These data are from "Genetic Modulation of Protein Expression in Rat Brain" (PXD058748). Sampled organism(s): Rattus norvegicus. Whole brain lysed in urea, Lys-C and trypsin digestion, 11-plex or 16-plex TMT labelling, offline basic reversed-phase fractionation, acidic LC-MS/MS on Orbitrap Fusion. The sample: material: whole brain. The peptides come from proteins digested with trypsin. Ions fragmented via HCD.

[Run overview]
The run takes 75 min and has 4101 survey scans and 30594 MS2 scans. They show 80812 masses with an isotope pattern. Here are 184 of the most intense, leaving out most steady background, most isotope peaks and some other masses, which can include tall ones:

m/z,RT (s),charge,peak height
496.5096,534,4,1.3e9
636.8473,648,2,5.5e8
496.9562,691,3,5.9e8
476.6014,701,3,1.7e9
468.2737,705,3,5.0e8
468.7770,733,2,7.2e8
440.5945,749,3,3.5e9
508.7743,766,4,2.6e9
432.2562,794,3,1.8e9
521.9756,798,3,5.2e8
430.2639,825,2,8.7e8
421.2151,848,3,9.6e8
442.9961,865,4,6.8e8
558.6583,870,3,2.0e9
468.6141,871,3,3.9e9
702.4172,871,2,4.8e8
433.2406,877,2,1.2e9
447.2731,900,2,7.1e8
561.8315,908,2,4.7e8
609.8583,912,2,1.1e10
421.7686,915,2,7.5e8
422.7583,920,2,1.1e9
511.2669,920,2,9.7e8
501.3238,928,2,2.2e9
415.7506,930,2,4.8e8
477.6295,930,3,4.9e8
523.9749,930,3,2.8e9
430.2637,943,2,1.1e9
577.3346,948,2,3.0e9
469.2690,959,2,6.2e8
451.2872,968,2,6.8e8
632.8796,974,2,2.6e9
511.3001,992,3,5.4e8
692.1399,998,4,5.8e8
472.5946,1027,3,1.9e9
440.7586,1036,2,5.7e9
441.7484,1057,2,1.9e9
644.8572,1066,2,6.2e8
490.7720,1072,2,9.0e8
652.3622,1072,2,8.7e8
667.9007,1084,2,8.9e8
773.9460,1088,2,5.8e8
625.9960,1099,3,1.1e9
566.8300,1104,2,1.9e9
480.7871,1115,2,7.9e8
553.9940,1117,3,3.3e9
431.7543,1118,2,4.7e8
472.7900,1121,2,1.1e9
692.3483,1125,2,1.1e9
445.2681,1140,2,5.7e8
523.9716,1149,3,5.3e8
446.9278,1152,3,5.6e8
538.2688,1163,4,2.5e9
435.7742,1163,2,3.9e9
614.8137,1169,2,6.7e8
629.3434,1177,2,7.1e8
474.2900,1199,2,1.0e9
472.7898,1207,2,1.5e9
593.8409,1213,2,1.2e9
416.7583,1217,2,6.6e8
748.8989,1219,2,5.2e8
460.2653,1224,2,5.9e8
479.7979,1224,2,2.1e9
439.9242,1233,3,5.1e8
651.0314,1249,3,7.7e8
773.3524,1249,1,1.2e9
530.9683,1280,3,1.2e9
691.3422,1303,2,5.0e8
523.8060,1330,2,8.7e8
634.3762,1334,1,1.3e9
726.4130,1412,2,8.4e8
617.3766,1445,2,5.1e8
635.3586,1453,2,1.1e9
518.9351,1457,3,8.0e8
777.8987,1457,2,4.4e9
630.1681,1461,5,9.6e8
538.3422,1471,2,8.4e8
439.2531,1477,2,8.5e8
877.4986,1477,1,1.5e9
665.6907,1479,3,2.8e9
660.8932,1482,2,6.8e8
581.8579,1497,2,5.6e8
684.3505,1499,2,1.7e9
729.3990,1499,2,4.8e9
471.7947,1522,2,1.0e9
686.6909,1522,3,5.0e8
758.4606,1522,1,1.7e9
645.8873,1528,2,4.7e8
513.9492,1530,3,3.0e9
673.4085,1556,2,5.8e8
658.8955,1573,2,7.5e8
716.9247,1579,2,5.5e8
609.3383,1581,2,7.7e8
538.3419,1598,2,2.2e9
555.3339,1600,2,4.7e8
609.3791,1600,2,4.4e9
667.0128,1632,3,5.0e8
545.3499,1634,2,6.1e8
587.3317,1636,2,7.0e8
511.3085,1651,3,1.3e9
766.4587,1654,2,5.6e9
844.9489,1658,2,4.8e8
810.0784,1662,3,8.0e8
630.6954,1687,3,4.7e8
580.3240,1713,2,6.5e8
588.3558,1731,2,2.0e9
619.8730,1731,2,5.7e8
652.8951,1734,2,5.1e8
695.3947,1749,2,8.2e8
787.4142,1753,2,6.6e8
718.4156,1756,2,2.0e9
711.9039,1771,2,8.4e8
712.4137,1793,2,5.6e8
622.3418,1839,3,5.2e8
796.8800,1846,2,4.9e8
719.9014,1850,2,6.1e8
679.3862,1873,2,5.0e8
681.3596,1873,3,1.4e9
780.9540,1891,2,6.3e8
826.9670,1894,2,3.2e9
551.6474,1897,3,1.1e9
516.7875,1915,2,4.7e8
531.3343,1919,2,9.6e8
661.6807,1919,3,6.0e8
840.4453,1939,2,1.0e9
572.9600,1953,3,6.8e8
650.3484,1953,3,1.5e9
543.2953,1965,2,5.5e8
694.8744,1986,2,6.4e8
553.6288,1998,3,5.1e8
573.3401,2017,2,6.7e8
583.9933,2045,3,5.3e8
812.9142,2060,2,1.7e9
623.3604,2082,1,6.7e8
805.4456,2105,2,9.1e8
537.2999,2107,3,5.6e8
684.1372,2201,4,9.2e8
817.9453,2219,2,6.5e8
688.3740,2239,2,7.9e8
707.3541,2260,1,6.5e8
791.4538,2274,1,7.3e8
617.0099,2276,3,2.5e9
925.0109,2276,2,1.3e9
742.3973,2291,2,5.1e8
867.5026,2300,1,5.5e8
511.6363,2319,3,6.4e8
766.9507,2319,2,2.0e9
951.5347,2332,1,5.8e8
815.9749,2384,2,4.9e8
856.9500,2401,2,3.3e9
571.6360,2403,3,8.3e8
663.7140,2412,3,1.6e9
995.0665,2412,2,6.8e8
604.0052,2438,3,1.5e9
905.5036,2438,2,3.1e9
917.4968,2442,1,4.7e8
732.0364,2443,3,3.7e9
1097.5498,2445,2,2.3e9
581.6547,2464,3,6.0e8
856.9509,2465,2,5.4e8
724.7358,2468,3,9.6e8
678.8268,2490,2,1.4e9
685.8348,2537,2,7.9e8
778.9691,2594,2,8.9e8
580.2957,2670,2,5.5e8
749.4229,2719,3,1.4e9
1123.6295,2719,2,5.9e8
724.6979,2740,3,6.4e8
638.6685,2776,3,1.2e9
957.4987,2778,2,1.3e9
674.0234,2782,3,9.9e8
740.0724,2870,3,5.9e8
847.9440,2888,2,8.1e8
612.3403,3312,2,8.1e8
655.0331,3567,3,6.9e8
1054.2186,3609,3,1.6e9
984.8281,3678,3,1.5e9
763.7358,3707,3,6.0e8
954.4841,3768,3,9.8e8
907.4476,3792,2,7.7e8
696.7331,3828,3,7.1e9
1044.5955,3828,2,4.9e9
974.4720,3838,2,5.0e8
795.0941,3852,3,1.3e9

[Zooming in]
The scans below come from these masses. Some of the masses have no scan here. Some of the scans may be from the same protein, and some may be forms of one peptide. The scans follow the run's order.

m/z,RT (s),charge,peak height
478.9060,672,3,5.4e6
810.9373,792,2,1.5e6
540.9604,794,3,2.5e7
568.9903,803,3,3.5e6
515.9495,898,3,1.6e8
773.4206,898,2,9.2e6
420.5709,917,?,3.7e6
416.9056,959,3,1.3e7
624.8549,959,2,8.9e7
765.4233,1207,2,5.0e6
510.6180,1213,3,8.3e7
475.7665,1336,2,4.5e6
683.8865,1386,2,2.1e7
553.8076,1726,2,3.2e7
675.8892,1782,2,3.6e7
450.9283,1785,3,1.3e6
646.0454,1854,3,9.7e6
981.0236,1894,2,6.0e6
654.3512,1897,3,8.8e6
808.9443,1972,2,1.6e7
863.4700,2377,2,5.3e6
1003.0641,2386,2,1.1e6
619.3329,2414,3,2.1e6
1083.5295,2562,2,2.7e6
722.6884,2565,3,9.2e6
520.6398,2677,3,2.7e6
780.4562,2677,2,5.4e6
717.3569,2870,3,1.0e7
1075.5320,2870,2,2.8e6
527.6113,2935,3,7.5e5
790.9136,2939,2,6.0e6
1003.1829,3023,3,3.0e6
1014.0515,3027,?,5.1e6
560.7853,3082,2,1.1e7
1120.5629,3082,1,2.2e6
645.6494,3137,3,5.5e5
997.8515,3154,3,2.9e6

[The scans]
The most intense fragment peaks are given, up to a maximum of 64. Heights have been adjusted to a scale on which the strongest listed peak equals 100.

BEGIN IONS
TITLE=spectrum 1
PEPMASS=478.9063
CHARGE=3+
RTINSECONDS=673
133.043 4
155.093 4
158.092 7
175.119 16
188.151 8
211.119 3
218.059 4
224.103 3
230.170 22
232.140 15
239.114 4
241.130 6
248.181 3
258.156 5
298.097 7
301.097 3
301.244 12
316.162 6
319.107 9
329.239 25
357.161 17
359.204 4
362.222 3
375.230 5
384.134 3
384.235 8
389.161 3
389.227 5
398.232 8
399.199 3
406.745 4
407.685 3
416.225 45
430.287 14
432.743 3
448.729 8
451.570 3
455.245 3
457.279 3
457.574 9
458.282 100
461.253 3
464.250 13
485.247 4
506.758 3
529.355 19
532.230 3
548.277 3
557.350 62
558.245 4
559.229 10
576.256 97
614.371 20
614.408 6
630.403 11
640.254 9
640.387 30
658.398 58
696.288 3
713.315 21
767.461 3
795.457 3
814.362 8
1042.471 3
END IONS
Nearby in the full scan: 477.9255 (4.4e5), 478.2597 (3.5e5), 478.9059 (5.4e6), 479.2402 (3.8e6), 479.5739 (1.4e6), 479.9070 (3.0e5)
Fragment matches:
175.119,y1
640.254,y5
389.161,y6(2+)
329.239,b1
458.282,b2
557.350,b3
658.398,b4
795.457,b5
398.232,b5(2+)
506.758,b7(2+)
158.092,y1-NH3
258.156,y2-CH4SO
359.204,y3-CH4SO
416.225,y4-CH4SO
576.256,y5-CH4SO
713.315,y6-CH4SO
357.161,y6-CH4SO(2+)
814.362,y7-CH4SO
1042.471,y9-CH4SO
640.387,b4-H2O
389.227,b5-H2O(2+)
548.277,b8-H2O(2+)
301.244,a1
430.287,a2
529.355,a3
630.403,a4
767.461,a5
457.574,precursor-CH4SO(3+)
211.119,int(TH-CO)
218.059,int(C(cam)G)
239.114,int(TH)
298.097,int(HC(cam))
301.097,int(C(cam)GT-H2O)
319.107,int(C(cam)GT)
133.043,Imm-C(cam)
230.170,tag ion
First choice: (tmt)-VEVTHC(cam)GTM(ox)R
Conf.: almost certain

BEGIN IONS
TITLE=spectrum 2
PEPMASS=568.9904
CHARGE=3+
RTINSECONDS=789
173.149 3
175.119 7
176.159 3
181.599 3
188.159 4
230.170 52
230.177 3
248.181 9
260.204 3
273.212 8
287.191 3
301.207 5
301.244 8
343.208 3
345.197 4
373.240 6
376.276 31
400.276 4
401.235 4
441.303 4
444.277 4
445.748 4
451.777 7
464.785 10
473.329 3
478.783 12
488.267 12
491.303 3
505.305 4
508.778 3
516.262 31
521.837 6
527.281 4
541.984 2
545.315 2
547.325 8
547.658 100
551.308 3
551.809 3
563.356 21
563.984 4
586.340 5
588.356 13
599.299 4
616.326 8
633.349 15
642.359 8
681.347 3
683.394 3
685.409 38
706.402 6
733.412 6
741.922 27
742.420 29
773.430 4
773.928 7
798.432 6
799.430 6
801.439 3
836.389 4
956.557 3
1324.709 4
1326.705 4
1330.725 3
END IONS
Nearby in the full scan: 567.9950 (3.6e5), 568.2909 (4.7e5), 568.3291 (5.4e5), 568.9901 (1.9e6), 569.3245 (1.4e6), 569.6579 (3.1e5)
Fragment matches:
376.276,y1
491.303,y2
588.356,y3
685.409,y4
343.208,y4(2+)
521.837,y5(2+)
287.191,b1
401.235,b2
516.262,b3
599.299,b4-CH4SO
956.557,b5-CH4SO
373.240,a2
488.267,a3
547.658,precursor-CH4SO(3+)
230.170,tag ion
First choice: (tmt)-GNDM(ox)K(tmt)PPDK(tmt)
Conf.: almost certain

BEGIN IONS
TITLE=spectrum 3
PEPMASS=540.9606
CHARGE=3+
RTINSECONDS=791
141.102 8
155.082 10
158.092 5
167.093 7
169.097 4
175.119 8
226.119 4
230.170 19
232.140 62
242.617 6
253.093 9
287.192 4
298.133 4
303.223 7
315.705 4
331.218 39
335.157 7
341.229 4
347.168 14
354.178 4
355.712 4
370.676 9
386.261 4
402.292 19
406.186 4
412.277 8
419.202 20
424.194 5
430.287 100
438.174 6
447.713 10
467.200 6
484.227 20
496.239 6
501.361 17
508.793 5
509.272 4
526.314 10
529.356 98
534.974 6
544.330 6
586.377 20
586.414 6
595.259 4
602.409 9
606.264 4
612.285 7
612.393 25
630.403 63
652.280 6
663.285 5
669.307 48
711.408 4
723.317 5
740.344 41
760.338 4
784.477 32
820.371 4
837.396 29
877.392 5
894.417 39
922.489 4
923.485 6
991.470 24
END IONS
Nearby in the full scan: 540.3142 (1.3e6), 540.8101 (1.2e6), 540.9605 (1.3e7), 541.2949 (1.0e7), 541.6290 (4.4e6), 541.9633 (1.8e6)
Fragment matches:
175.119,y1
232.140,y2
347.168,y3
484.227,y4
242.617,y4(2+)
612.285,y5
669.307,y6
335.157,y6(2+)
740.344,y7
370.676,y7(2+)
837.396,y8
419.202,y8(2+)
894.417,y9
447.713,y9(2+)
991.470,y10
496.239,y10(2+)
331.218,b1
430.287,b2
529.356,b3
630.403,b4
784.477,b6
158.092,y1-NH3
467.200,y4-NH3
595.259,y5-NH3
298.133,y5-NH3(2+)
652.280,y6-NH3
723.317,y7-NH3
820.371,y8-NH3
877.392,y9-NH3
412.277,b2-H2O
612.393,b4-H2O
303.223,a1
402.292,a2
501.361,a3
602.409,a4
141.102,int(PA-CO)
155.082,int(PG)
169.097,int(PA)
226.119,int(GPA)
253.093,int(HD)
354.178,int(PAGQ)
438.174,int(GQHD)
606.264,int(PAGQHD)
230.170,tag ion
First choice: (tmt)-TVVTPGPAGQHDGR
Conf.: almost certain

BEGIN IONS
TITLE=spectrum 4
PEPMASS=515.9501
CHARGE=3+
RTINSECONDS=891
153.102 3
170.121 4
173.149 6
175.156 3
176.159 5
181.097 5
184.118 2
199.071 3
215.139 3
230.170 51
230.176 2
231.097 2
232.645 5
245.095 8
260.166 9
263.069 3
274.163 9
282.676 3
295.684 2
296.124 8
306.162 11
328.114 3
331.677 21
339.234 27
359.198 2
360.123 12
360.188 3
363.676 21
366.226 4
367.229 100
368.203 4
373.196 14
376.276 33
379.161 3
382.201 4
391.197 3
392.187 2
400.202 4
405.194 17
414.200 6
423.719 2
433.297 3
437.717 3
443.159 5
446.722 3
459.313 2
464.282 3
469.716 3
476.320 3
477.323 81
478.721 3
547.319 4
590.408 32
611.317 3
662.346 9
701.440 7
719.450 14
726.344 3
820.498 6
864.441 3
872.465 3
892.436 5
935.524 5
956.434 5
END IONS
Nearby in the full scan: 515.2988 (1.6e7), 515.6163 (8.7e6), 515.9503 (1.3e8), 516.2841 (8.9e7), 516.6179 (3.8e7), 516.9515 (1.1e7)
Fragment matches:
376.276,y1
477.323,y2
590.408,y3
719.450,y4
820.498,y5
935.524,y6
367.229,b1
184.118,b1(2+)
464.282,b2
232.645,b2(2+)
611.317,b3
306.162,b3(2+)
726.344,b4
363.676,b4(2+)
414.200,b5(2+)
956.434,b6
478.721,b6(2+)
459.313,y2-H2O
701.440,y4-H2O
547.319,b3-CH4SO
662.346,b4-CH4SO
405.194,b5-H2O(2+)
892.436,b6-CH4SO
469.716,b6-H2O(2+)
339.234,a1
215.139,int(IT)
231.097,int(TE)
245.095,int(PM(ox))
263.069,int(M(ox)D)
360.123,int(PM(ox)D)
230.170,tag ion
First choice: (tmt)-HPM(ox)DTEITK(tmt)
Conf.: almost certain

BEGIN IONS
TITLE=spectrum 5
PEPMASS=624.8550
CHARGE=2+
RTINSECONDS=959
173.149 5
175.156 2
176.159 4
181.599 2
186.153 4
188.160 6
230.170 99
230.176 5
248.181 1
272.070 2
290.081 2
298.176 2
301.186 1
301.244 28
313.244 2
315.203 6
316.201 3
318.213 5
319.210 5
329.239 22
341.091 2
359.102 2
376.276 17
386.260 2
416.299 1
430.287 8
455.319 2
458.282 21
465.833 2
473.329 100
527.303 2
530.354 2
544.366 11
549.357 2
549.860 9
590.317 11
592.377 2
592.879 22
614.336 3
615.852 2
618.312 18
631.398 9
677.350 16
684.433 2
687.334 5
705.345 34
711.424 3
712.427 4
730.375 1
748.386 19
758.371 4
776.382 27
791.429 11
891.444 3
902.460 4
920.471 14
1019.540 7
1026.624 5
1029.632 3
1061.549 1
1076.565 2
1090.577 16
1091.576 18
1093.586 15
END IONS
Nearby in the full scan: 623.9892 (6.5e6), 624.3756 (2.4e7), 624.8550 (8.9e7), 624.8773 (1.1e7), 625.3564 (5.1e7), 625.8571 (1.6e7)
Fragment matches:
376.276,y1
473.329,y2
544.366,y3
631.398,y4
316.201,y4(2+)
791.429,y5
920.471,y6
329.239,b1
458.282,b2
618.312,b3
705.345,b4
776.382,b5
455.319,y2-H2O
902.460,y6-H2O
687.334,b4-H2O
758.371,b5-H2O
301.244,a1
430.287,a2
590.317,a3
677.350,a4
748.386,a5
615.852,precursor-H2O(2+)
272.070,int(EC(cam)-H2O)
290.081,int(EC(cam))
230.170,tag ion
First choice: (tmt)-VEC(cam)SAPK(tmt)
Conf.: almost certain

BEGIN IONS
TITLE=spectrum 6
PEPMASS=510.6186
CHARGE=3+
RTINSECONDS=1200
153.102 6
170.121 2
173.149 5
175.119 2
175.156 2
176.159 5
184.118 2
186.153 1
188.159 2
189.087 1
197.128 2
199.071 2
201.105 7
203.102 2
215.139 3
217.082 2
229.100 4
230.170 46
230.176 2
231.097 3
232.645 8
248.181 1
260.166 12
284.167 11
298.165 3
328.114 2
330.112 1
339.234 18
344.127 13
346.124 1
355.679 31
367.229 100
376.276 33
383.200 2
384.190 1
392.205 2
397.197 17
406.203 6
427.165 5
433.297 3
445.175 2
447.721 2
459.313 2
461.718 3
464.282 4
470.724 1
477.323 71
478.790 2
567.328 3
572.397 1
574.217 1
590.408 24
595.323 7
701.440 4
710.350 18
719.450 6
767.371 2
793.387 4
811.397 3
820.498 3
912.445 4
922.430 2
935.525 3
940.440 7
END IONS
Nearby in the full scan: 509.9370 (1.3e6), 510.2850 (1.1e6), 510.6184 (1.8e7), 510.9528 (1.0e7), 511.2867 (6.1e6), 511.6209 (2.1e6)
Compared with scan 4, the neutral mass is about 15.99 Da lighter. The peaks in common include scan 4's b2, b2(2+), y1, y2, y3, y4, y5 and y6. Shifted by that mass, divided by the ion's charge: scan 4's b3 to 595.323, b3(2+) to 298.165, b4 to 710.350, b4(2+) to 355.679, b5(2+) to 406.203.
Fragment matches:
376.276,y1
477.323,y2
590.408,y3
719.450,y4
820.498,y5
935.525,y6
367.229,b1
184.118,b1(2+)
464.282,b2
232.645,b2(2+)
595.323,b3
298.165,b3(2+)
710.350,b4
355.679,b4(2+)
811.397,b5
406.203,b5(2+)
940.440,b6
470.724,b6(2+)
459.313,y2-H2O
572.397,y3-H2O
701.440,y4-H2O
793.387,b5-H2O
397.197,b5-H2O(2+)
922.430,b6-H2O
461.718,b6-H2O(2+)
339.234,a1
567.328,a3
912.445,a6
189.087,int(DT-CO)
197.128,int(IT-H2O)
199.071,int(DT-H2O)
201.105,int(PM-CO)
203.102,int(TE-CO)
215.139,int(IT)
217.082,int(DT)
229.100,int(PM)
231.097,int(TE)
328.114,int(DTE-H2O)
344.127,int(PMD)
346.124,int(DTE)
445.175,int(PMDT)
574.217,int(PMDTE)
230.170,tag ion
First choice: (tmt)-HPMDTEITK(tmt)
Conf.: almost certain

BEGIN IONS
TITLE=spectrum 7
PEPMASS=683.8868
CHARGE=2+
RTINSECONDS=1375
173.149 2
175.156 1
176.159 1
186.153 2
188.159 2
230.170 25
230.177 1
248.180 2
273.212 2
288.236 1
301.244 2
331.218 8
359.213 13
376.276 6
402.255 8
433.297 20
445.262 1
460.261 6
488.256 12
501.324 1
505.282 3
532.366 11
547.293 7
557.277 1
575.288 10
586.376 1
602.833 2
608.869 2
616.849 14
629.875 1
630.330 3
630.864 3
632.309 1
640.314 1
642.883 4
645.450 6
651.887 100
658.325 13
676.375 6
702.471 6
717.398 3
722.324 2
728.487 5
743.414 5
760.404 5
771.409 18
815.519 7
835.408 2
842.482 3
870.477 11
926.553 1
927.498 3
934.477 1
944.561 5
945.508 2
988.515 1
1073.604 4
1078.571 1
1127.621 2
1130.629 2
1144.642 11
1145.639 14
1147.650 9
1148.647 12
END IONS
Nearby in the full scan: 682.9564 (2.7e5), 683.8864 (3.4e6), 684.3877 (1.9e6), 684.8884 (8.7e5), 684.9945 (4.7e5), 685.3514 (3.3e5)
Fragment matches:
376.276,y1
433.297,y2
532.366,y3
645.450,y4
359.213,b1
488.256,b2
575.288,b3
722.324,b4
835.408,b5
934.477,b6
728.487,y5-CH4SO
815.519,y6-CH4SO
944.561,y7-CH4SO
557.277,b3-H2O
658.325,b4-CH4SO
771.409,b5-CH4SO
870.477,b6-CH4SO
927.498,b7-CH4SO
331.218,a1
460.261,a2
547.293,a3
651.887,precursor-CH4SO(2+)
230.170,tag ion
First choice: (tmt)-EESM(ox)LVGK(tmt)
Conf.: almost certain

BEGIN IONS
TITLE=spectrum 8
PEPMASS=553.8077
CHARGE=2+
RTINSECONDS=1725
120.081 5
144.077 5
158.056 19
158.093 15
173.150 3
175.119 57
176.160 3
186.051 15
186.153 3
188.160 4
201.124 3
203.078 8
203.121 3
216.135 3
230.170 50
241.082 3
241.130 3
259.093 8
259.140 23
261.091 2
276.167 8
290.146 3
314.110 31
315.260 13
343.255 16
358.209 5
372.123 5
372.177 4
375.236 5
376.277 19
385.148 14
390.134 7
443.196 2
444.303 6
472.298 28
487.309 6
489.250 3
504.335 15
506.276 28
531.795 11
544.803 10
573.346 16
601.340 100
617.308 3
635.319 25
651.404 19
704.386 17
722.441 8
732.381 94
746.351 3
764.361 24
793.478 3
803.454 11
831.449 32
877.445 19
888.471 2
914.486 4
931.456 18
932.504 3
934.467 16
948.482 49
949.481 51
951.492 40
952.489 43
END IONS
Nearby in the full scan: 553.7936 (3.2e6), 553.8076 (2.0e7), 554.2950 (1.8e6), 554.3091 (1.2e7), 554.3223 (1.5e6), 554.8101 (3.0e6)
Fragment matches:
175.119,y1
276.167,y2
375.236,y3
506.276,y4
635.319,y5
764.361,y6
343.255,b1
472.298,b2
601.340,b3
732.381,b4
831.449,b5
932.504,b6
158.093,y1-NH3
259.140,y2-NH3
358.209,y3-NH3
489.250,y4-NH3
617.308,y5-H2O
746.351,y6-H2O
914.486,b6-H2O
315.260,a1
444.303,a2
573.346,a3
704.386,a4
803.454,a5
544.803,precursor-H2O(2+)
201.124,int(VT)
241.082,int(EE-H2O)
259.093,int(EE)
261.091,int(EM)
372.123,int(EEM-H2O)
390.134,int(EEM)
230.170,tag ion
First choice: (tmt)-LEEMVTR
Conf.: highly likely

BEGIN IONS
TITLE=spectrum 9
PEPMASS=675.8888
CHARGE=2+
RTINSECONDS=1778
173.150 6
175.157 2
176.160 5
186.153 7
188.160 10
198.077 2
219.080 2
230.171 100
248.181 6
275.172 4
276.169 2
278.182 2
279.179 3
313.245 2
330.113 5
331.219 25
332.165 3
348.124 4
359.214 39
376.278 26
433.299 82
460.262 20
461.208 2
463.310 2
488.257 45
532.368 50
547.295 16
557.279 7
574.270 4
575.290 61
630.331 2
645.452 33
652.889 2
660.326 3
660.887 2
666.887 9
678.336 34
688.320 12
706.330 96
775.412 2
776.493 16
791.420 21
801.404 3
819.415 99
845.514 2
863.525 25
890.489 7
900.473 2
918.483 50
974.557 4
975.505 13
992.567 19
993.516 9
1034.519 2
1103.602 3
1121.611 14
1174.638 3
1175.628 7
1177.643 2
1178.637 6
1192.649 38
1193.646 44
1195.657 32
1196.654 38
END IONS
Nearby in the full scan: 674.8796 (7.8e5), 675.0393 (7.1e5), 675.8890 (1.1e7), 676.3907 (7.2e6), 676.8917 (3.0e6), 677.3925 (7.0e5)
Against scan 7, this peptide measures about 16.00 Da lighter. Recurring here: scan 7's b1, b2, b3, y1, y2, y3 and y4. Shifted by that mass: scan 7's b4 to 706.330, b5 to 819.415, b6 to 918.483.
Fragment matches:
376.278,y1
433.299,y2
532.368,y3
645.452,y4
776.493,y5
863.525,y6
992.567,y7
359.214,b1
488.257,b2
575.290,b3
706.330,b4
819.415,b5
918.483,b6
975.505,b7
845.514,y6-H2O
974.557,y7-H2O
557.279,b3-H2O
688.320,b4-H2O
801.404,b5-H2O
900.473,b6-H2O
331.219,a1
460.262,a2
547.295,a3
678.336,a4
791.420,a5
890.489,a6
666.887,precursor-H2O(2+)
219.080,int(SM)
330.113,int(ESM-H2O)
332.165,int(SML)
348.124,int(ESM)
461.208,int(ESML)
230.171,tag ion
First choice: (tmt)-EESMLVGK(tmt)
Conf.: almost certain

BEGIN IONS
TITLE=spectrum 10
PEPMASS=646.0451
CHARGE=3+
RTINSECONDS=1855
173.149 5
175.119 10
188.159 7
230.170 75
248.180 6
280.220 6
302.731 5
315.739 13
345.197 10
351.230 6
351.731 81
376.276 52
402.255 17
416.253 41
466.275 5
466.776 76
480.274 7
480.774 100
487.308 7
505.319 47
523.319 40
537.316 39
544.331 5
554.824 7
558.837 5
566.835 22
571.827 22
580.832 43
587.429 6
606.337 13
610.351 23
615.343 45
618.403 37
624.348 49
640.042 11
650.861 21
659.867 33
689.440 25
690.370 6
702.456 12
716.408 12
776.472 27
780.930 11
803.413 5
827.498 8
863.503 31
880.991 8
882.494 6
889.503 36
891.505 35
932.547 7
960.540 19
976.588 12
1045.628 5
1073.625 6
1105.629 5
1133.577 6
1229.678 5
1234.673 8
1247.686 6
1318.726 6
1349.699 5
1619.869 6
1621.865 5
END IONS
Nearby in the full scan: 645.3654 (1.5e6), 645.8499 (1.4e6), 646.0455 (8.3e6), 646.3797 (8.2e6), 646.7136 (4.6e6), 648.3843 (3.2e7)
Fragment matches:
376.276,y1
505.319,y2
618.403,y3
689.440,y4
776.472,y5
863.503,y6
976.588,y7
1105.629,y8
1234.673,y9
1349.699,y10
587.429,b1
702.456,b2
351.731,b2(2+)
416.253,b3(2+)
960.540,b4
480.774,b4(2+)
1073.625,b5
537.316,b5(2+)
580.832,b6(2+)
1247.686,b7
624.348,b7(2+)
1318.726,b8
659.867,b8(2+)
716.408,b9(2+)
780.930,b10(2+)
487.308,y2-H2O
571.827,b6-H2O(2+)
1229.678,b7-H2O
615.343,b7-H2O(2+)
650.861,b8-H2O(2+)
932.547,a4
1045.628,a5
640.042,precursor-H2O(3+)
230.170,tag ion
First choice: (tmt)-K(tmt)DEELSSALEK(tmt)
Conf.: almost certain

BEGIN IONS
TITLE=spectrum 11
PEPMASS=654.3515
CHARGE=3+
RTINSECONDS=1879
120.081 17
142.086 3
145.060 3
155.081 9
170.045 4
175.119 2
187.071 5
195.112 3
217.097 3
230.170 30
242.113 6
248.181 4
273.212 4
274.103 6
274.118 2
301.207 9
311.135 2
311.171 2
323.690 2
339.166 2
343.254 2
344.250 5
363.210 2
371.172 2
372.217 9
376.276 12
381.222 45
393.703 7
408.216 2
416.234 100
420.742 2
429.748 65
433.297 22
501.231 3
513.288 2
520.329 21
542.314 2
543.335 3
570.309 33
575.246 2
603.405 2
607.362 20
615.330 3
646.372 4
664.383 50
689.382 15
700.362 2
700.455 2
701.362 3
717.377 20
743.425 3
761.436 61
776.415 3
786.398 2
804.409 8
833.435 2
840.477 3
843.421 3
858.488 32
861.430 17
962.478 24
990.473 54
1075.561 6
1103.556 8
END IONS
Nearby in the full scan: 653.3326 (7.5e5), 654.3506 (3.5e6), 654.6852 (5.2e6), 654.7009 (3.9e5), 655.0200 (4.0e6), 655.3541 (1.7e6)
Fragment matches:
376.276,y1
433.297,y2
520.329,y3
607.362,y4
664.383,y5
761.436,y6
381.222,y6(2+)
858.488,y7
429.748,y7(2+)
301.207,b1
416.234,b2
513.288,b3
570.309,b4
717.377,b5
804.409,b6
861.430,b7
990.473,b8
1103.556,b9
646.372,y5-H2O
323.690,y5-H2O(2+)
743.425,y6-H2O
372.217,y6-H2O(2+)
840.477,y7-H2O
420.742,y7-H2O(2+)
786.398,b6-H2O
843.421,b7-H2O
273.212,a1
542.314,a4
689.382,a5
776.415,a6
833.435,a7
962.478,a8
1075.561,a9
145.060,int(SG)
155.081,int(PG)
187.071,int(GE)
195.112,int(PP)
242.113,int(PGS)
274.103,int(SGE)
339.166,int(PPGS)
575.246,int(PGFSGE)
120.081,Imm-F
230.170,tag ion
First choice: (tmt)-ADPGFSGELPPGSSGK(tmt)
Conf.: almost certain

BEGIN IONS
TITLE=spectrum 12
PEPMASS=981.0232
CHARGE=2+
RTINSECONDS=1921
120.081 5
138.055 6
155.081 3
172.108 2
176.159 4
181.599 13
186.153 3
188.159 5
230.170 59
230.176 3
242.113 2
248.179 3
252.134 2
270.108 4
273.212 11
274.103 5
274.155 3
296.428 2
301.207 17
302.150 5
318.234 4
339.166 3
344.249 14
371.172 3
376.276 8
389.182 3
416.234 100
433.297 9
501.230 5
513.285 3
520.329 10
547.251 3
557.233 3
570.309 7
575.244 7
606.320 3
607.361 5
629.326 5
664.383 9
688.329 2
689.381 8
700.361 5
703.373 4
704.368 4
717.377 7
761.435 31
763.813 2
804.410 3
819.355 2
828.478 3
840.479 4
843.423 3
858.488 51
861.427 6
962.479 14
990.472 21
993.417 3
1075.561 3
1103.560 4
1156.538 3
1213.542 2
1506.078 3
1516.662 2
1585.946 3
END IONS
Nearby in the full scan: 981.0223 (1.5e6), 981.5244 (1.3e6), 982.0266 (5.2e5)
Same neutral mass as scan 11, in a different charge state. Recurring here: that scan's b9, y1, y2, y3, y4, y5, y6 and y7.
Fragment matches:
376.276,y1
433.297,y2
520.329,y3
607.361,y4
664.383,y5
761.435,y6
858.488,y7
301.207,b1
416.234,b2
513.285,b3
570.309,b4
717.377,b5
804.410,b6
861.427,b7
990.472,b8
1103.560,b9
840.479,y7-H2O
843.423,b7-H2O
273.212,a1
689.381,a5
962.479,a8
1075.561,a9
155.081,int(PG)
242.113,int(PGS)
252.134,int(PPG)
270.108,int(DPG)
274.103,int(SGE)
302.150,int(PGF)
339.166,int(PPGS)
389.182,int(PGFS)
575.244,int(PGFSGE)
120.081,Imm-F
230.170,tag ion
First choice: (tmt)-ADPGFSGELPPGSSGK(tmt)
Conf.: almost certain

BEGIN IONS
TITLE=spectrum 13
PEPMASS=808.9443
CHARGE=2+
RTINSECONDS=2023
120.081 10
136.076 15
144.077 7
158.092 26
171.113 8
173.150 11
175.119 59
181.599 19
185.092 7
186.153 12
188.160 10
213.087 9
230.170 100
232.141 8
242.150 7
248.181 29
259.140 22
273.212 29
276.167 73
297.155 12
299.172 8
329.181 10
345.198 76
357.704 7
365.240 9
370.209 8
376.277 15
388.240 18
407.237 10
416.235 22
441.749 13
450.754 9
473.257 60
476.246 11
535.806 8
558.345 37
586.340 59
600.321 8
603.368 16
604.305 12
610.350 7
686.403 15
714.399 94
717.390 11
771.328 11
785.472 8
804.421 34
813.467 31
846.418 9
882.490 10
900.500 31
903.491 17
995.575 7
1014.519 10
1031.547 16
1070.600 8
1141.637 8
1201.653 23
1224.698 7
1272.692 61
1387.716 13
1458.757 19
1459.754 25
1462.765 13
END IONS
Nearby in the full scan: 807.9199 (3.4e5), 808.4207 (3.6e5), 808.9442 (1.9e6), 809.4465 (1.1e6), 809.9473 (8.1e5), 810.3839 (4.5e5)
Fragment matches:
175.119,y1
276.167,y2
476.246,y4
604.305,y6
717.390,y7
804.421,y8
903.491,y9
1031.547,y10
1201.653,y12
1272.692,y13
345.198,b1
416.235,b2
473.257,b3
586.340,b4
714.399,b5
813.467,b6
900.500,b7
1070.600,b9
1141.637,b10
158.092,y1-NH3
259.140,y2-NH3
1014.519,y10-NH3
882.490,b7-H2O
995.575,b8-H2O
388.240,a2
558.345,a4
686.403,a5
785.472,a6
171.113,int(GL)
242.150,int(LQ)
299.172,int(GLQ)
329.181,int(SLGA)
370.209,int(AGLQ)
230.170,tag ion
First choice: (tmt)-DAGLQVSLGAAETR
Conf.: almost certain

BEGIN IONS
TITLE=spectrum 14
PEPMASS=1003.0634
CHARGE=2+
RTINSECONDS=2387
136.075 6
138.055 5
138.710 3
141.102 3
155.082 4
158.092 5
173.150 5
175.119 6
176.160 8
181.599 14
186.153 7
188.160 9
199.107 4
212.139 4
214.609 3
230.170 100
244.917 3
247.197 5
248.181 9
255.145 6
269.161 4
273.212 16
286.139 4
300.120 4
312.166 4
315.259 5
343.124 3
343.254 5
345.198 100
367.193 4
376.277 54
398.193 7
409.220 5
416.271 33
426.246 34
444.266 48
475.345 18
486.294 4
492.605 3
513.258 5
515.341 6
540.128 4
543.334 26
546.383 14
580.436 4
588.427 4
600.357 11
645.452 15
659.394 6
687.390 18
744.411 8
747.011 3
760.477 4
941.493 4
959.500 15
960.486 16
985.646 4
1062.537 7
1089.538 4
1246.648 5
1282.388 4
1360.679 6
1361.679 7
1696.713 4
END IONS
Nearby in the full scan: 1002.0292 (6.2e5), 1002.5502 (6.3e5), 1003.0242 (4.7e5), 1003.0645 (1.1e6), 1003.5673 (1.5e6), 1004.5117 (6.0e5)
Fragment matches:
376.277,y1
475.345,y2
546.383,y3
645.452,y4
760.477,y5
345.198,b1
444.266,b2
543.334,b3
600.357,b4
687.390,b5
744.411,b6
960.486,b8
1360.679,b12
416.271,a2
515.341,a3
659.394,a5
286.139,int(DVA)
230.170,tag ion
1361.679,b12+i
First choice: (tmt)-DVVGSGTDTALDVAVK(tmt)
Conf.: almost certain

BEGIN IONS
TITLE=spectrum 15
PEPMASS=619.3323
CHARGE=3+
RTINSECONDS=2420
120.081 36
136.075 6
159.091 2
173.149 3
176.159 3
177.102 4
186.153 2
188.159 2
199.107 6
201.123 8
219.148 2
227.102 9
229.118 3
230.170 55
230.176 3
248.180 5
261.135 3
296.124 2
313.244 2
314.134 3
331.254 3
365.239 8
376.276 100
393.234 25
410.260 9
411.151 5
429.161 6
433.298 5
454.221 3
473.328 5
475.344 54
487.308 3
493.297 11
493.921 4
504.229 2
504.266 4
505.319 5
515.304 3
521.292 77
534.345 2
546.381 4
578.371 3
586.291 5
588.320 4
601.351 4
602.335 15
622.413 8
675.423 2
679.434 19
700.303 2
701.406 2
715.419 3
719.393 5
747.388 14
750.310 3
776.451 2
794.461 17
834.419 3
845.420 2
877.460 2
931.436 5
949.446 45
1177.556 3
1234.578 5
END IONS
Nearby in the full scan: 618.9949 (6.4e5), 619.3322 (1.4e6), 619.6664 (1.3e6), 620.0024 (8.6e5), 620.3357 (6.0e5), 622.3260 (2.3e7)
Fragment matches:
376.276,y1
475.344,y2
622.413,y3
679.434,y4
794.461,y5
393.234,b1
521.292,b2
747.388,b4
834.419,b5
949.446,b6
1177.556,b8
1234.578,b9
776.451,y5-H2O
504.266,b2-NH3
931.436,b6-H2O
365.239,a1
493.297,a2
719.393,a4
199.107,int(PE-CO)
201.123,int(DI-CO)
227.102,int(PE)
229.118,int(DI)
296.124,int(PES-H2O)
314.134,int(PES)
429.161,int(PESD)
120.081,Imm-F
136.075,Imm-Y
230.170,tag ion
First choice: (tmt)-YQPESDIDGFVK(tmt)
Conf.: almost certain

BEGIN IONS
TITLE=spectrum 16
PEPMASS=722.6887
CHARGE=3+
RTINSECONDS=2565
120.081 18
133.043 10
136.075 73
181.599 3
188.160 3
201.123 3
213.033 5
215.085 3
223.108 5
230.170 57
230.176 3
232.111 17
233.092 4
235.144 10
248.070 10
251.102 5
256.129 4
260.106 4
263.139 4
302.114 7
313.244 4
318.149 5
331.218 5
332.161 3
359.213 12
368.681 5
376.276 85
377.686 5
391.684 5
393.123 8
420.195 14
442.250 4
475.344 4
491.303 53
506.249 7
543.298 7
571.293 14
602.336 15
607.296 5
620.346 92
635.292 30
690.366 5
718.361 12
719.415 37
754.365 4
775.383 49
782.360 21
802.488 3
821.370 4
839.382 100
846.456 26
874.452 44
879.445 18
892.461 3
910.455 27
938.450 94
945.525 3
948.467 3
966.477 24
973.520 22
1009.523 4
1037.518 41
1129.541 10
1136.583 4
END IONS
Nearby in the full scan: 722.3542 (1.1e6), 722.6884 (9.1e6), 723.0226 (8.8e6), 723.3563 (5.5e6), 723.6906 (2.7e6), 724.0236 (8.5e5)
Fragment matches:
376.276,y1
491.303,y2
620.346,y3
719.415,y4
879.445,y5
966.477,y6
1129.541,y7
359.213,b1
506.249,b2
635.292,b3
782.360,b4
839.382,b5
938.450,b6
1037.518,b7
602.336,y3-H2O
948.467,y6-H2O
442.250,b2-CH4SO
571.293,b3-CH4SO
718.361,b4-CH4SO
775.383,b5-CH4SO
821.370,b5-H2O
874.452,b6-CH4SO
973.520,b7-CH4SO
1136.583,b8-CH4SO
331.218,a1
607.296,a3
754.365,a4
910.455,a6
1009.523,a7
223.108,int(YS-CO)
232.111,int(C(cam)V-CO)
233.092,int(YS-H2O)
235.144,int(VY-CO)
248.070,int(SC(cam))
251.102,int(YS)
260.106,int(C(cam)V)
263.139,int(VY)
120.081,Imm-F
133.043,Imm-C(cam)
136.075,Imm-Y
230.170,tag ion
First choice: (tmt)-EM(ox)EFGVVYSC(cam)VEDK(tmt)
Conf.: almost certain

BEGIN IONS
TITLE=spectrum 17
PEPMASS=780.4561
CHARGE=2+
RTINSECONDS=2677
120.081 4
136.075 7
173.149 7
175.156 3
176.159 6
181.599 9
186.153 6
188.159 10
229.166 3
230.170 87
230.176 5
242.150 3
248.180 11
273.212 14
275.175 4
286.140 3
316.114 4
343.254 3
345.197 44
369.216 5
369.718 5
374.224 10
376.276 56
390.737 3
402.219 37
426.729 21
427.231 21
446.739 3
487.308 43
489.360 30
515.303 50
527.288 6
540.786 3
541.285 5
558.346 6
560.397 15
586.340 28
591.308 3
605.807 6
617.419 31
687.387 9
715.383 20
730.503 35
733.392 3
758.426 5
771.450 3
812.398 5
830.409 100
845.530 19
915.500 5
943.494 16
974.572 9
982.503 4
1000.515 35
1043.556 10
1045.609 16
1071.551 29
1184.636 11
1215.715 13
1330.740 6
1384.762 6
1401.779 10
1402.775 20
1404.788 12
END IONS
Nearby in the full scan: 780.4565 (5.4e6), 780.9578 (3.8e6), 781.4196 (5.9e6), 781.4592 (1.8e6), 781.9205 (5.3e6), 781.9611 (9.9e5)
Fragment matches:
376.276,y1
489.360,y2
560.397,y3
617.419,y4
730.503,y5
845.530,y6
974.572,y7
1045.609,y8
1215.715,y10
345.197,b1
402.219,b2
515.303,b3
586.340,b4
715.383,b5
830.409,b6
943.494,b7
1000.515,b8
1071.551,b9
1184.636,b10
812.398,b6-H2O
982.503,b8-H2O
374.224,a2
487.308,a3
558.346,a4
687.387,a5
915.500,a7
1043.556,a9
771.450,precursor-H2O(2+)
242.150,int(GLA)
286.140,int(DLG)
316.114,int(AED)
230.170,tag ion
First choice: (tmt)-DGLAEDLGALK(tmt)
Conf.: almost certain

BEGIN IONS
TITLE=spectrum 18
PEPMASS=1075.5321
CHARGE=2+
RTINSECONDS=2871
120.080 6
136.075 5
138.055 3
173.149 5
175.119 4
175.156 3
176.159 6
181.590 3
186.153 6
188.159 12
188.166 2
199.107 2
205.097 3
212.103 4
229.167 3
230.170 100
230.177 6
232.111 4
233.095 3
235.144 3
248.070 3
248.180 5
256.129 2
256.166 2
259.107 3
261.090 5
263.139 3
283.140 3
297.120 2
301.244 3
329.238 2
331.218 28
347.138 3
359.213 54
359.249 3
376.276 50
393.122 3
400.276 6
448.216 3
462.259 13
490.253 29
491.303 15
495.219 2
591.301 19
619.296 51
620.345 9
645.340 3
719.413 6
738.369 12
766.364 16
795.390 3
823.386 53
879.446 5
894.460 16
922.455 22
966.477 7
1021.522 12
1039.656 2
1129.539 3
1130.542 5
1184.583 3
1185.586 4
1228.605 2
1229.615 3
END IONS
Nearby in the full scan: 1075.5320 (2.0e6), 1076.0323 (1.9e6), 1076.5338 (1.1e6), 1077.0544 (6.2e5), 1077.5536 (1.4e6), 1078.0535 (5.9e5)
Compared with scan 16, this peptide measures about 15.99 Da lighter. Recurring here: that scan's b1, y1, y2, y3, y4, y5, y6 and y7. Moved by the same mass: that scan's b2 to 490.253, b3 to 619.296, b4 to 766.364, b5 to 823.386, b6 to 922.455.
Fragment matches:
376.276,y1
491.303,y2
620.345,y3
719.413,y4
879.446,y5
966.477,y6
1129.539,y7
1228.605,y8
359.213,b1
490.253,b2
619.296,b3
766.364,b4
823.386,b5
922.455,b6
1021.522,b7
1184.583,b8
359.249,y1-NH3
331.218,a1
462.259,a2
591.301,a3
738.369,a4
795.390,a5
894.460,a6
205.097,int(FG)
233.095,int(ME-CO)
235.144,int(VY-CO)
248.070,int(SC(cam))
256.166,int(GVV)
261.090,int(ME)
263.139,int(VY)
347.138,int(SC(cam)V)
120.080,Imm-F
136.075,Imm-Y
230.170,tag ion
1229.615,y8+i
First choice: (tmt)-EMEFGVVYSC(cam)VEDK(tmt)
Conf.: almost certain

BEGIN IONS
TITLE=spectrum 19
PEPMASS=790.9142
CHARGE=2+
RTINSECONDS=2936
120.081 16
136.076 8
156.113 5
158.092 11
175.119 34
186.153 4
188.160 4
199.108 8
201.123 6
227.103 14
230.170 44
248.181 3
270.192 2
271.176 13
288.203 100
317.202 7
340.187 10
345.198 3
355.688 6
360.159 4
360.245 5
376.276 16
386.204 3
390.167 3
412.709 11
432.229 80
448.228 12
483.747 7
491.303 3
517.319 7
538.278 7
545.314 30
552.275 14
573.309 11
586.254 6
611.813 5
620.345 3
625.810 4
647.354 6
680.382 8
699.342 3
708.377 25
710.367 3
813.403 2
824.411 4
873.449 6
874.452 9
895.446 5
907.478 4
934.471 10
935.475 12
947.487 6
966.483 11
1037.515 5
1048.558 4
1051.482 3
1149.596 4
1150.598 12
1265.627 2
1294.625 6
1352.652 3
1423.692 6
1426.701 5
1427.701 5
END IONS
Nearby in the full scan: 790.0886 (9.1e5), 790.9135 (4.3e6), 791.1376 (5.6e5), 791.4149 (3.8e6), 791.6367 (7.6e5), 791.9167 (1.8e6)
Fragment matches:
175.119,y1
288.203,y2
647.354,y5
873.449,y7
1149.596,y9
317.202,b1
432.229,b2
545.314,b3
708.377,b4
934.471,b6
158.092,y1-NH3
270.192,y2-H2O
271.176,y2-NH3
386.204,y3-NH3
517.319,a3
680.382,a4
199.108,int(PE-CO)
227.103,int(PE)
340.187,int(PEL)
360.159,int(LMD)
390.167,int(YPE)
586.254,int(PELMD)
699.342,int(PELMDL)
136.076,Imm-Y
230.170,tag ion
First choice: (tmt)-SDIYPELMDLR
Conf.: almost certain

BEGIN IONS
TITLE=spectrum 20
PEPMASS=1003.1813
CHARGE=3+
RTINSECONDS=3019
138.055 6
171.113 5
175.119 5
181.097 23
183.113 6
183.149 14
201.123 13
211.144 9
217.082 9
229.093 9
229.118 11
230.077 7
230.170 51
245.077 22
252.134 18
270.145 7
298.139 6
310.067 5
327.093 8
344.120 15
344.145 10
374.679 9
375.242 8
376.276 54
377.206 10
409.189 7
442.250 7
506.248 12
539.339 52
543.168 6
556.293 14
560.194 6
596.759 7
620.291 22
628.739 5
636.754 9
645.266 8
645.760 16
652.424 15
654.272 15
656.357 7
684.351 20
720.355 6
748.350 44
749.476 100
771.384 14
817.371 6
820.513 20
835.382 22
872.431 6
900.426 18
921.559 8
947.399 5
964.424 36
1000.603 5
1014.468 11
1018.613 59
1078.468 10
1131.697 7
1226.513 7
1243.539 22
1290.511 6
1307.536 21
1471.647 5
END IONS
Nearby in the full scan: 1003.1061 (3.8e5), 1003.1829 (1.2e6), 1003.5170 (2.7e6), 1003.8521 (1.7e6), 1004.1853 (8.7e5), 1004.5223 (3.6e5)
Fragment matches:
376.276,y1
539.339,y2
652.424,y3
749.476,y4
375.242,y4(2+)
820.513,y5
921.559,y6
1018.613,y7
1131.697,y8
377.206,b1
506.248,b2
620.291,b3
748.350,b4
835.382,b5
964.424,b6
1078.468,b7
1307.536,b9
1000.603,y7-H2O
442.250,b2-CH4SO
556.293,b3-CH4SO
684.351,b4-CH4SO
771.384,b5-CH4SO
817.371,b5-H2O
900.426,b6-CH4SO
947.399,b6-NH3
1014.468,b7-CH4SO
1243.539,b9-CH4SO
1290.511,b9-NH3
1471.647,b11-CH4SO
720.355,a4
183.149,int(IP-CO)
201.123,int(DI-CO)
211.144,int(IP)
217.082,int(SE)
229.093,int(NN)
229.118,int(DI)
230.077,int(ND)
245.077,int(DE)
252.134,int(PTA-H2O)
270.145,int(PTA)
344.120,int(NND)
344.145,int(DID)
230.170,tag ion
First choice: (tmt)-M(ox)ENQSENNDIDEVIIPTAPLYK(tmt)
Conf.: almost certain

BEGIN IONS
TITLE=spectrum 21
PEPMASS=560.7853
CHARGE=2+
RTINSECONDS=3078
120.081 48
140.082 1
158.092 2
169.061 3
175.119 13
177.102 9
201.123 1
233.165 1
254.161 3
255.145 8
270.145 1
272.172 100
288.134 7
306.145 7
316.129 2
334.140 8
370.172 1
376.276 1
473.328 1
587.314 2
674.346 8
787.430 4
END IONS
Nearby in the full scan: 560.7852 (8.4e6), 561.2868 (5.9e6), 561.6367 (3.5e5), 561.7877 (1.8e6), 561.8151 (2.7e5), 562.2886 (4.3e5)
Fragment matches:
175.119,y1
272.172,y2
587.314,y5
674.346,y6
787.430,y7
334.140,b3
158.092,y1-NH3
254.161,y2-H2O
255.145,y2-NH3
370.172,y3-NH3
169.061,b2-H2O
316.129,b3-H2O
306.145,a3
201.123,int(LS)
120.081,Imm-F
First choice: (ac)-SGFLSSLDPR
Conf.: almost certain

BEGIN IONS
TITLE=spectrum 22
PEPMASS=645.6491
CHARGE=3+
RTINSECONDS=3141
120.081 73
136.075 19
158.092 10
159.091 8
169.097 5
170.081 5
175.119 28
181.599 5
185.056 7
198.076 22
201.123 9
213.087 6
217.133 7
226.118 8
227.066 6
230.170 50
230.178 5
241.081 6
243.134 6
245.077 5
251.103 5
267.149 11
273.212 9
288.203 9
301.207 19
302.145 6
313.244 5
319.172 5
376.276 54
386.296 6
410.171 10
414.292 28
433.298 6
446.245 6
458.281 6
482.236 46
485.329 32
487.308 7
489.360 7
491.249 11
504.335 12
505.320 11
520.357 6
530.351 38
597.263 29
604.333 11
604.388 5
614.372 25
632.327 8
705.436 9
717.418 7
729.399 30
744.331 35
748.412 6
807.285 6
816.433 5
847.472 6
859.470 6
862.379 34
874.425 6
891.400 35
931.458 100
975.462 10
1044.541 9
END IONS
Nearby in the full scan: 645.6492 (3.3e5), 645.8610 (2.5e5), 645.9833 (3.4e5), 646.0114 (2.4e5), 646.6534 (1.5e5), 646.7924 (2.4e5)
Fragment matches:
175.119,y1
319.172,y3
482.236,y4
597.263,y5
744.331,y6
891.400,y7
301.207,b1
414.292,b2
485.329,b3
614.372,b4
729.399,b5
816.433,b6
931.458,b7
1044.541,b8
158.092,y1-NH3
302.145,y3-NH3
273.212,a1
386.296,a2
227.066,int(ED-H2O)
245.077,int(ED)
251.103,int(YS)
410.171,int(FFD)
120.081,Imm-F
136.075,Imm-Y
230.170,tag ion
First choice: (tmt)-ALAEDSDIFFDYSGR
Conf.: almost certain

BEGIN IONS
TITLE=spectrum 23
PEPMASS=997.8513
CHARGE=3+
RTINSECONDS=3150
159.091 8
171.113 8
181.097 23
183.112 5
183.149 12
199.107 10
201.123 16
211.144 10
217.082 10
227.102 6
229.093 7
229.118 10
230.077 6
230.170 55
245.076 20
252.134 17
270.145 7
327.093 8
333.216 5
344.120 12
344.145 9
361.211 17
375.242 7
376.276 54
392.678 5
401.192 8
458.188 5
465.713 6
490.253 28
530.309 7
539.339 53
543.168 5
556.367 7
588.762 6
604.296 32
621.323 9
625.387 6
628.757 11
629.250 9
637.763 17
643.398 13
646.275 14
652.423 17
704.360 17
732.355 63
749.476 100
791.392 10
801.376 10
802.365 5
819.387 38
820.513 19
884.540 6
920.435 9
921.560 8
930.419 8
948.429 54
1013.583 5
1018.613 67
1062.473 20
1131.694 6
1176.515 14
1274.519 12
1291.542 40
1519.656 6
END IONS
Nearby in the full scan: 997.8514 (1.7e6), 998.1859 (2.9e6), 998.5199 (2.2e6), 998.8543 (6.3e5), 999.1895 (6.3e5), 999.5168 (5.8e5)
Compared with scan 20, the neutral mass is about 15.99 Da lighter. Shared peaks include scan 20's y2, y3, y4, y4(2+), y5, y6, y7 and y8. Moved by the same mass: that scan's b1 to 361.211, b2 to 490.253, b3 to 604.296, b4 to 732.355, b5 to 819.387.
Fragment matches:
376.276,y1
539.339,y2
652.423,y3
749.476,y4
375.242,y4(2+)
820.513,y5
921.560,y6
1018.613,y7
1131.694,y8
361.211,b1
490.253,b2
604.296,b3
732.355,b4
819.387,b5
948.429,b6
1062.473,b7
1176.515,b8
1291.542,b9
1519.656,b11
801.376,b5-H2O
802.365,b5-NH3
930.419,b6-H2O
1274.519,b9-NH3
333.216,a1
704.360,a4
791.392,a5
920.435,a6
171.113,int(PT-CO)
181.097,int(PT-H2O)
183.149,int(IP-CO)
199.107,int(PT)
201.123,int(DI-CO)
211.144,int(IP)
217.082,int(SE)
229.093,int(NN)
229.118,int(DI)
230.077,int(ND)
245.076,int(DE)
252.134,int(PTA-H2O)
270.145,int(PTA)
344.120,int(NND)
344.145,int(DID)
458.188,int(NDID)
230.170,tag ion
First choice: (tmt)-MENQSENNDIDEVIIPTAPLYK(tmt)
Conf.: almost certain

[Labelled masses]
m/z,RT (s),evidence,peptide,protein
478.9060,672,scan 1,(tmt)-VEVTHC(cam)GTM(ox)R,a variant or close relative of Ago1
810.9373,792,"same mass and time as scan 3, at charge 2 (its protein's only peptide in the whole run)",(tmt)-TVVTPGPAGQHDGR,Gjc2 (rests on one peptide)
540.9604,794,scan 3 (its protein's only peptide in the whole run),(tmt)-TVVTPGPAGQHDGR,Gjc2 (rests on one peptide)
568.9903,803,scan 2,(tmt)-GNDM(ox)K(tmt)PPDK(tmt),Gprin1
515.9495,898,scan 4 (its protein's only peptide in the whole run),(tmt)-HPM(ox)DTEITK(tmt),Ap2a2 (rests on one peptide)
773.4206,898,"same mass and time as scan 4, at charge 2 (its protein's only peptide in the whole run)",(tmt)-HPM(ox)DTEITK(tmt),Ap2a2 (rests on one peptide)
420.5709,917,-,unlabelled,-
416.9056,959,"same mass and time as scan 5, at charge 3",(tmt)-VEC(cam)SAPK(tmt),Gprin1
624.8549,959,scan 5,(tmt)-VEC(cam)SAPK(tmt),Gprin1
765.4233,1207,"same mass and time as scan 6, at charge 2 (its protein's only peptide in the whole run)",(tmt)-HPMDTEITK(tmt),Ap2a2 (rests on one peptide)
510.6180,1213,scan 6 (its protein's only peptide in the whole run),(tmt)-HPMDTEITK(tmt),Ap2a2 (rests on one peptide)
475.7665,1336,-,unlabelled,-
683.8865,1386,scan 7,(tmt)-EESM(ox)LVGK(tmt),Gprin1
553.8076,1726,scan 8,(tmt)-LEEMVTR,Tsg101
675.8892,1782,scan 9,(tmt)-EESMLVGK(tmt),Gprin1
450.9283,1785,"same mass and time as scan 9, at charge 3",(tmt)-EESMLVGK(tmt),Gprin1
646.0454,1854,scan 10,(tmt)-K(tmt)DEELSSALEK(tmt),Tsg101
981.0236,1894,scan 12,(tmt)-ADPGFSGELPPGSSGK(tmt),Gprin1
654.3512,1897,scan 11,(tmt)-ADPGFSGELPPGSSGK(tmt),Gprin1
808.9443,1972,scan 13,(tmt)-DAGLQVSLGAAETR,Gprin1
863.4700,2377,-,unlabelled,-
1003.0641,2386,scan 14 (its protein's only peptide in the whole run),(tmt)-DVVGSGTDTALDVAVK(tmt),Bcas3 (rests on one peptide)
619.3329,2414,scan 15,(tmt)-YQPESDIDGFVK(tmt),Slc7a14
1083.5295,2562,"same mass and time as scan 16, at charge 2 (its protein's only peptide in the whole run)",(tmt)-EM(ox)EFGVVYSC(cam)VEDK(tmt),Impa1 (rests on one peptide)
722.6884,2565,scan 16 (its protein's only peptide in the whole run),(tmt)-EM(ox)EFGVVYSC(cam)VEDK(tmt),Impa1 (rests on one peptide)
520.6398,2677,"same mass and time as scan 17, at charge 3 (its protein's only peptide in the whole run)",(tmt)-DGLAEDLGALK(tmt),Prph (rests on one peptide)
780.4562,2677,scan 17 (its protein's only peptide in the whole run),(tmt)-DGLAEDLGALK(tmt),Prph (rests on one peptide)
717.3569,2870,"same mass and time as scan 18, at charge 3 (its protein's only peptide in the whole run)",(tmt)-EMEFGVVYSC(cam)VEDK(tmt),Impa1 (rests on one peptide)
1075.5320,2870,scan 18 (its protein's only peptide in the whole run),(tmt)-EMEFGVVYSC(cam)VEDK(tmt),Impa1 (rests on one peptide)
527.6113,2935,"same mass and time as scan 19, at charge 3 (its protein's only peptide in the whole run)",(tmt)-SDIYPELMDLR,Gpcpd1 (rests on one peptide)
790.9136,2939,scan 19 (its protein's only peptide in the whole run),(tmt)-SDIYPELMDLR,Gpcpd1 (rests on one peptide)
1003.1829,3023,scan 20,(tmt)-M(ox)ENQSENNDIDEVIIPTAPLYK(tmt),Tsg101
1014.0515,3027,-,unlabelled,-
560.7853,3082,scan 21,(ac)-SGFLSSLDPR,Slc7a14
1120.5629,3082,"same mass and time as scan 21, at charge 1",(ac)-SGFLSSLDPR,Slc7a14
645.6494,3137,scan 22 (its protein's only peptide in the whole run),(tmt)-ALAEDSDIFFDYSGR,Dync1i1 (rests on one peptide)
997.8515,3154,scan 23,(tmt)-MENQSENNDIDEVIIPTAPLYK(tmt),Tsg101

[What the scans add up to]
- Scans 2, 5, 7, 9, 11, 12 and 13: 5 peptides of G protein-regulated inducer of neurite outgrowth 1 (Gprin1, A0A8I6AJM0). These scans cover residues 124-131, 148-154, 224-248 and 758-771 of its 914 residues.
- Scans 8, 10, 20 and 23: 3 peptides of Tumor susceptibility gene 101 protein (Tsg101, Q6IRE4). These scans cover residues 271-277 and 295-327 of its 391 residues.
- Scans 15 and 21: 2 peptides of Solute carrier family 7, member 14 (Slc7a14, D3ZSU3). These scans cover residues 2-11 and 431-442 of its 771 residues.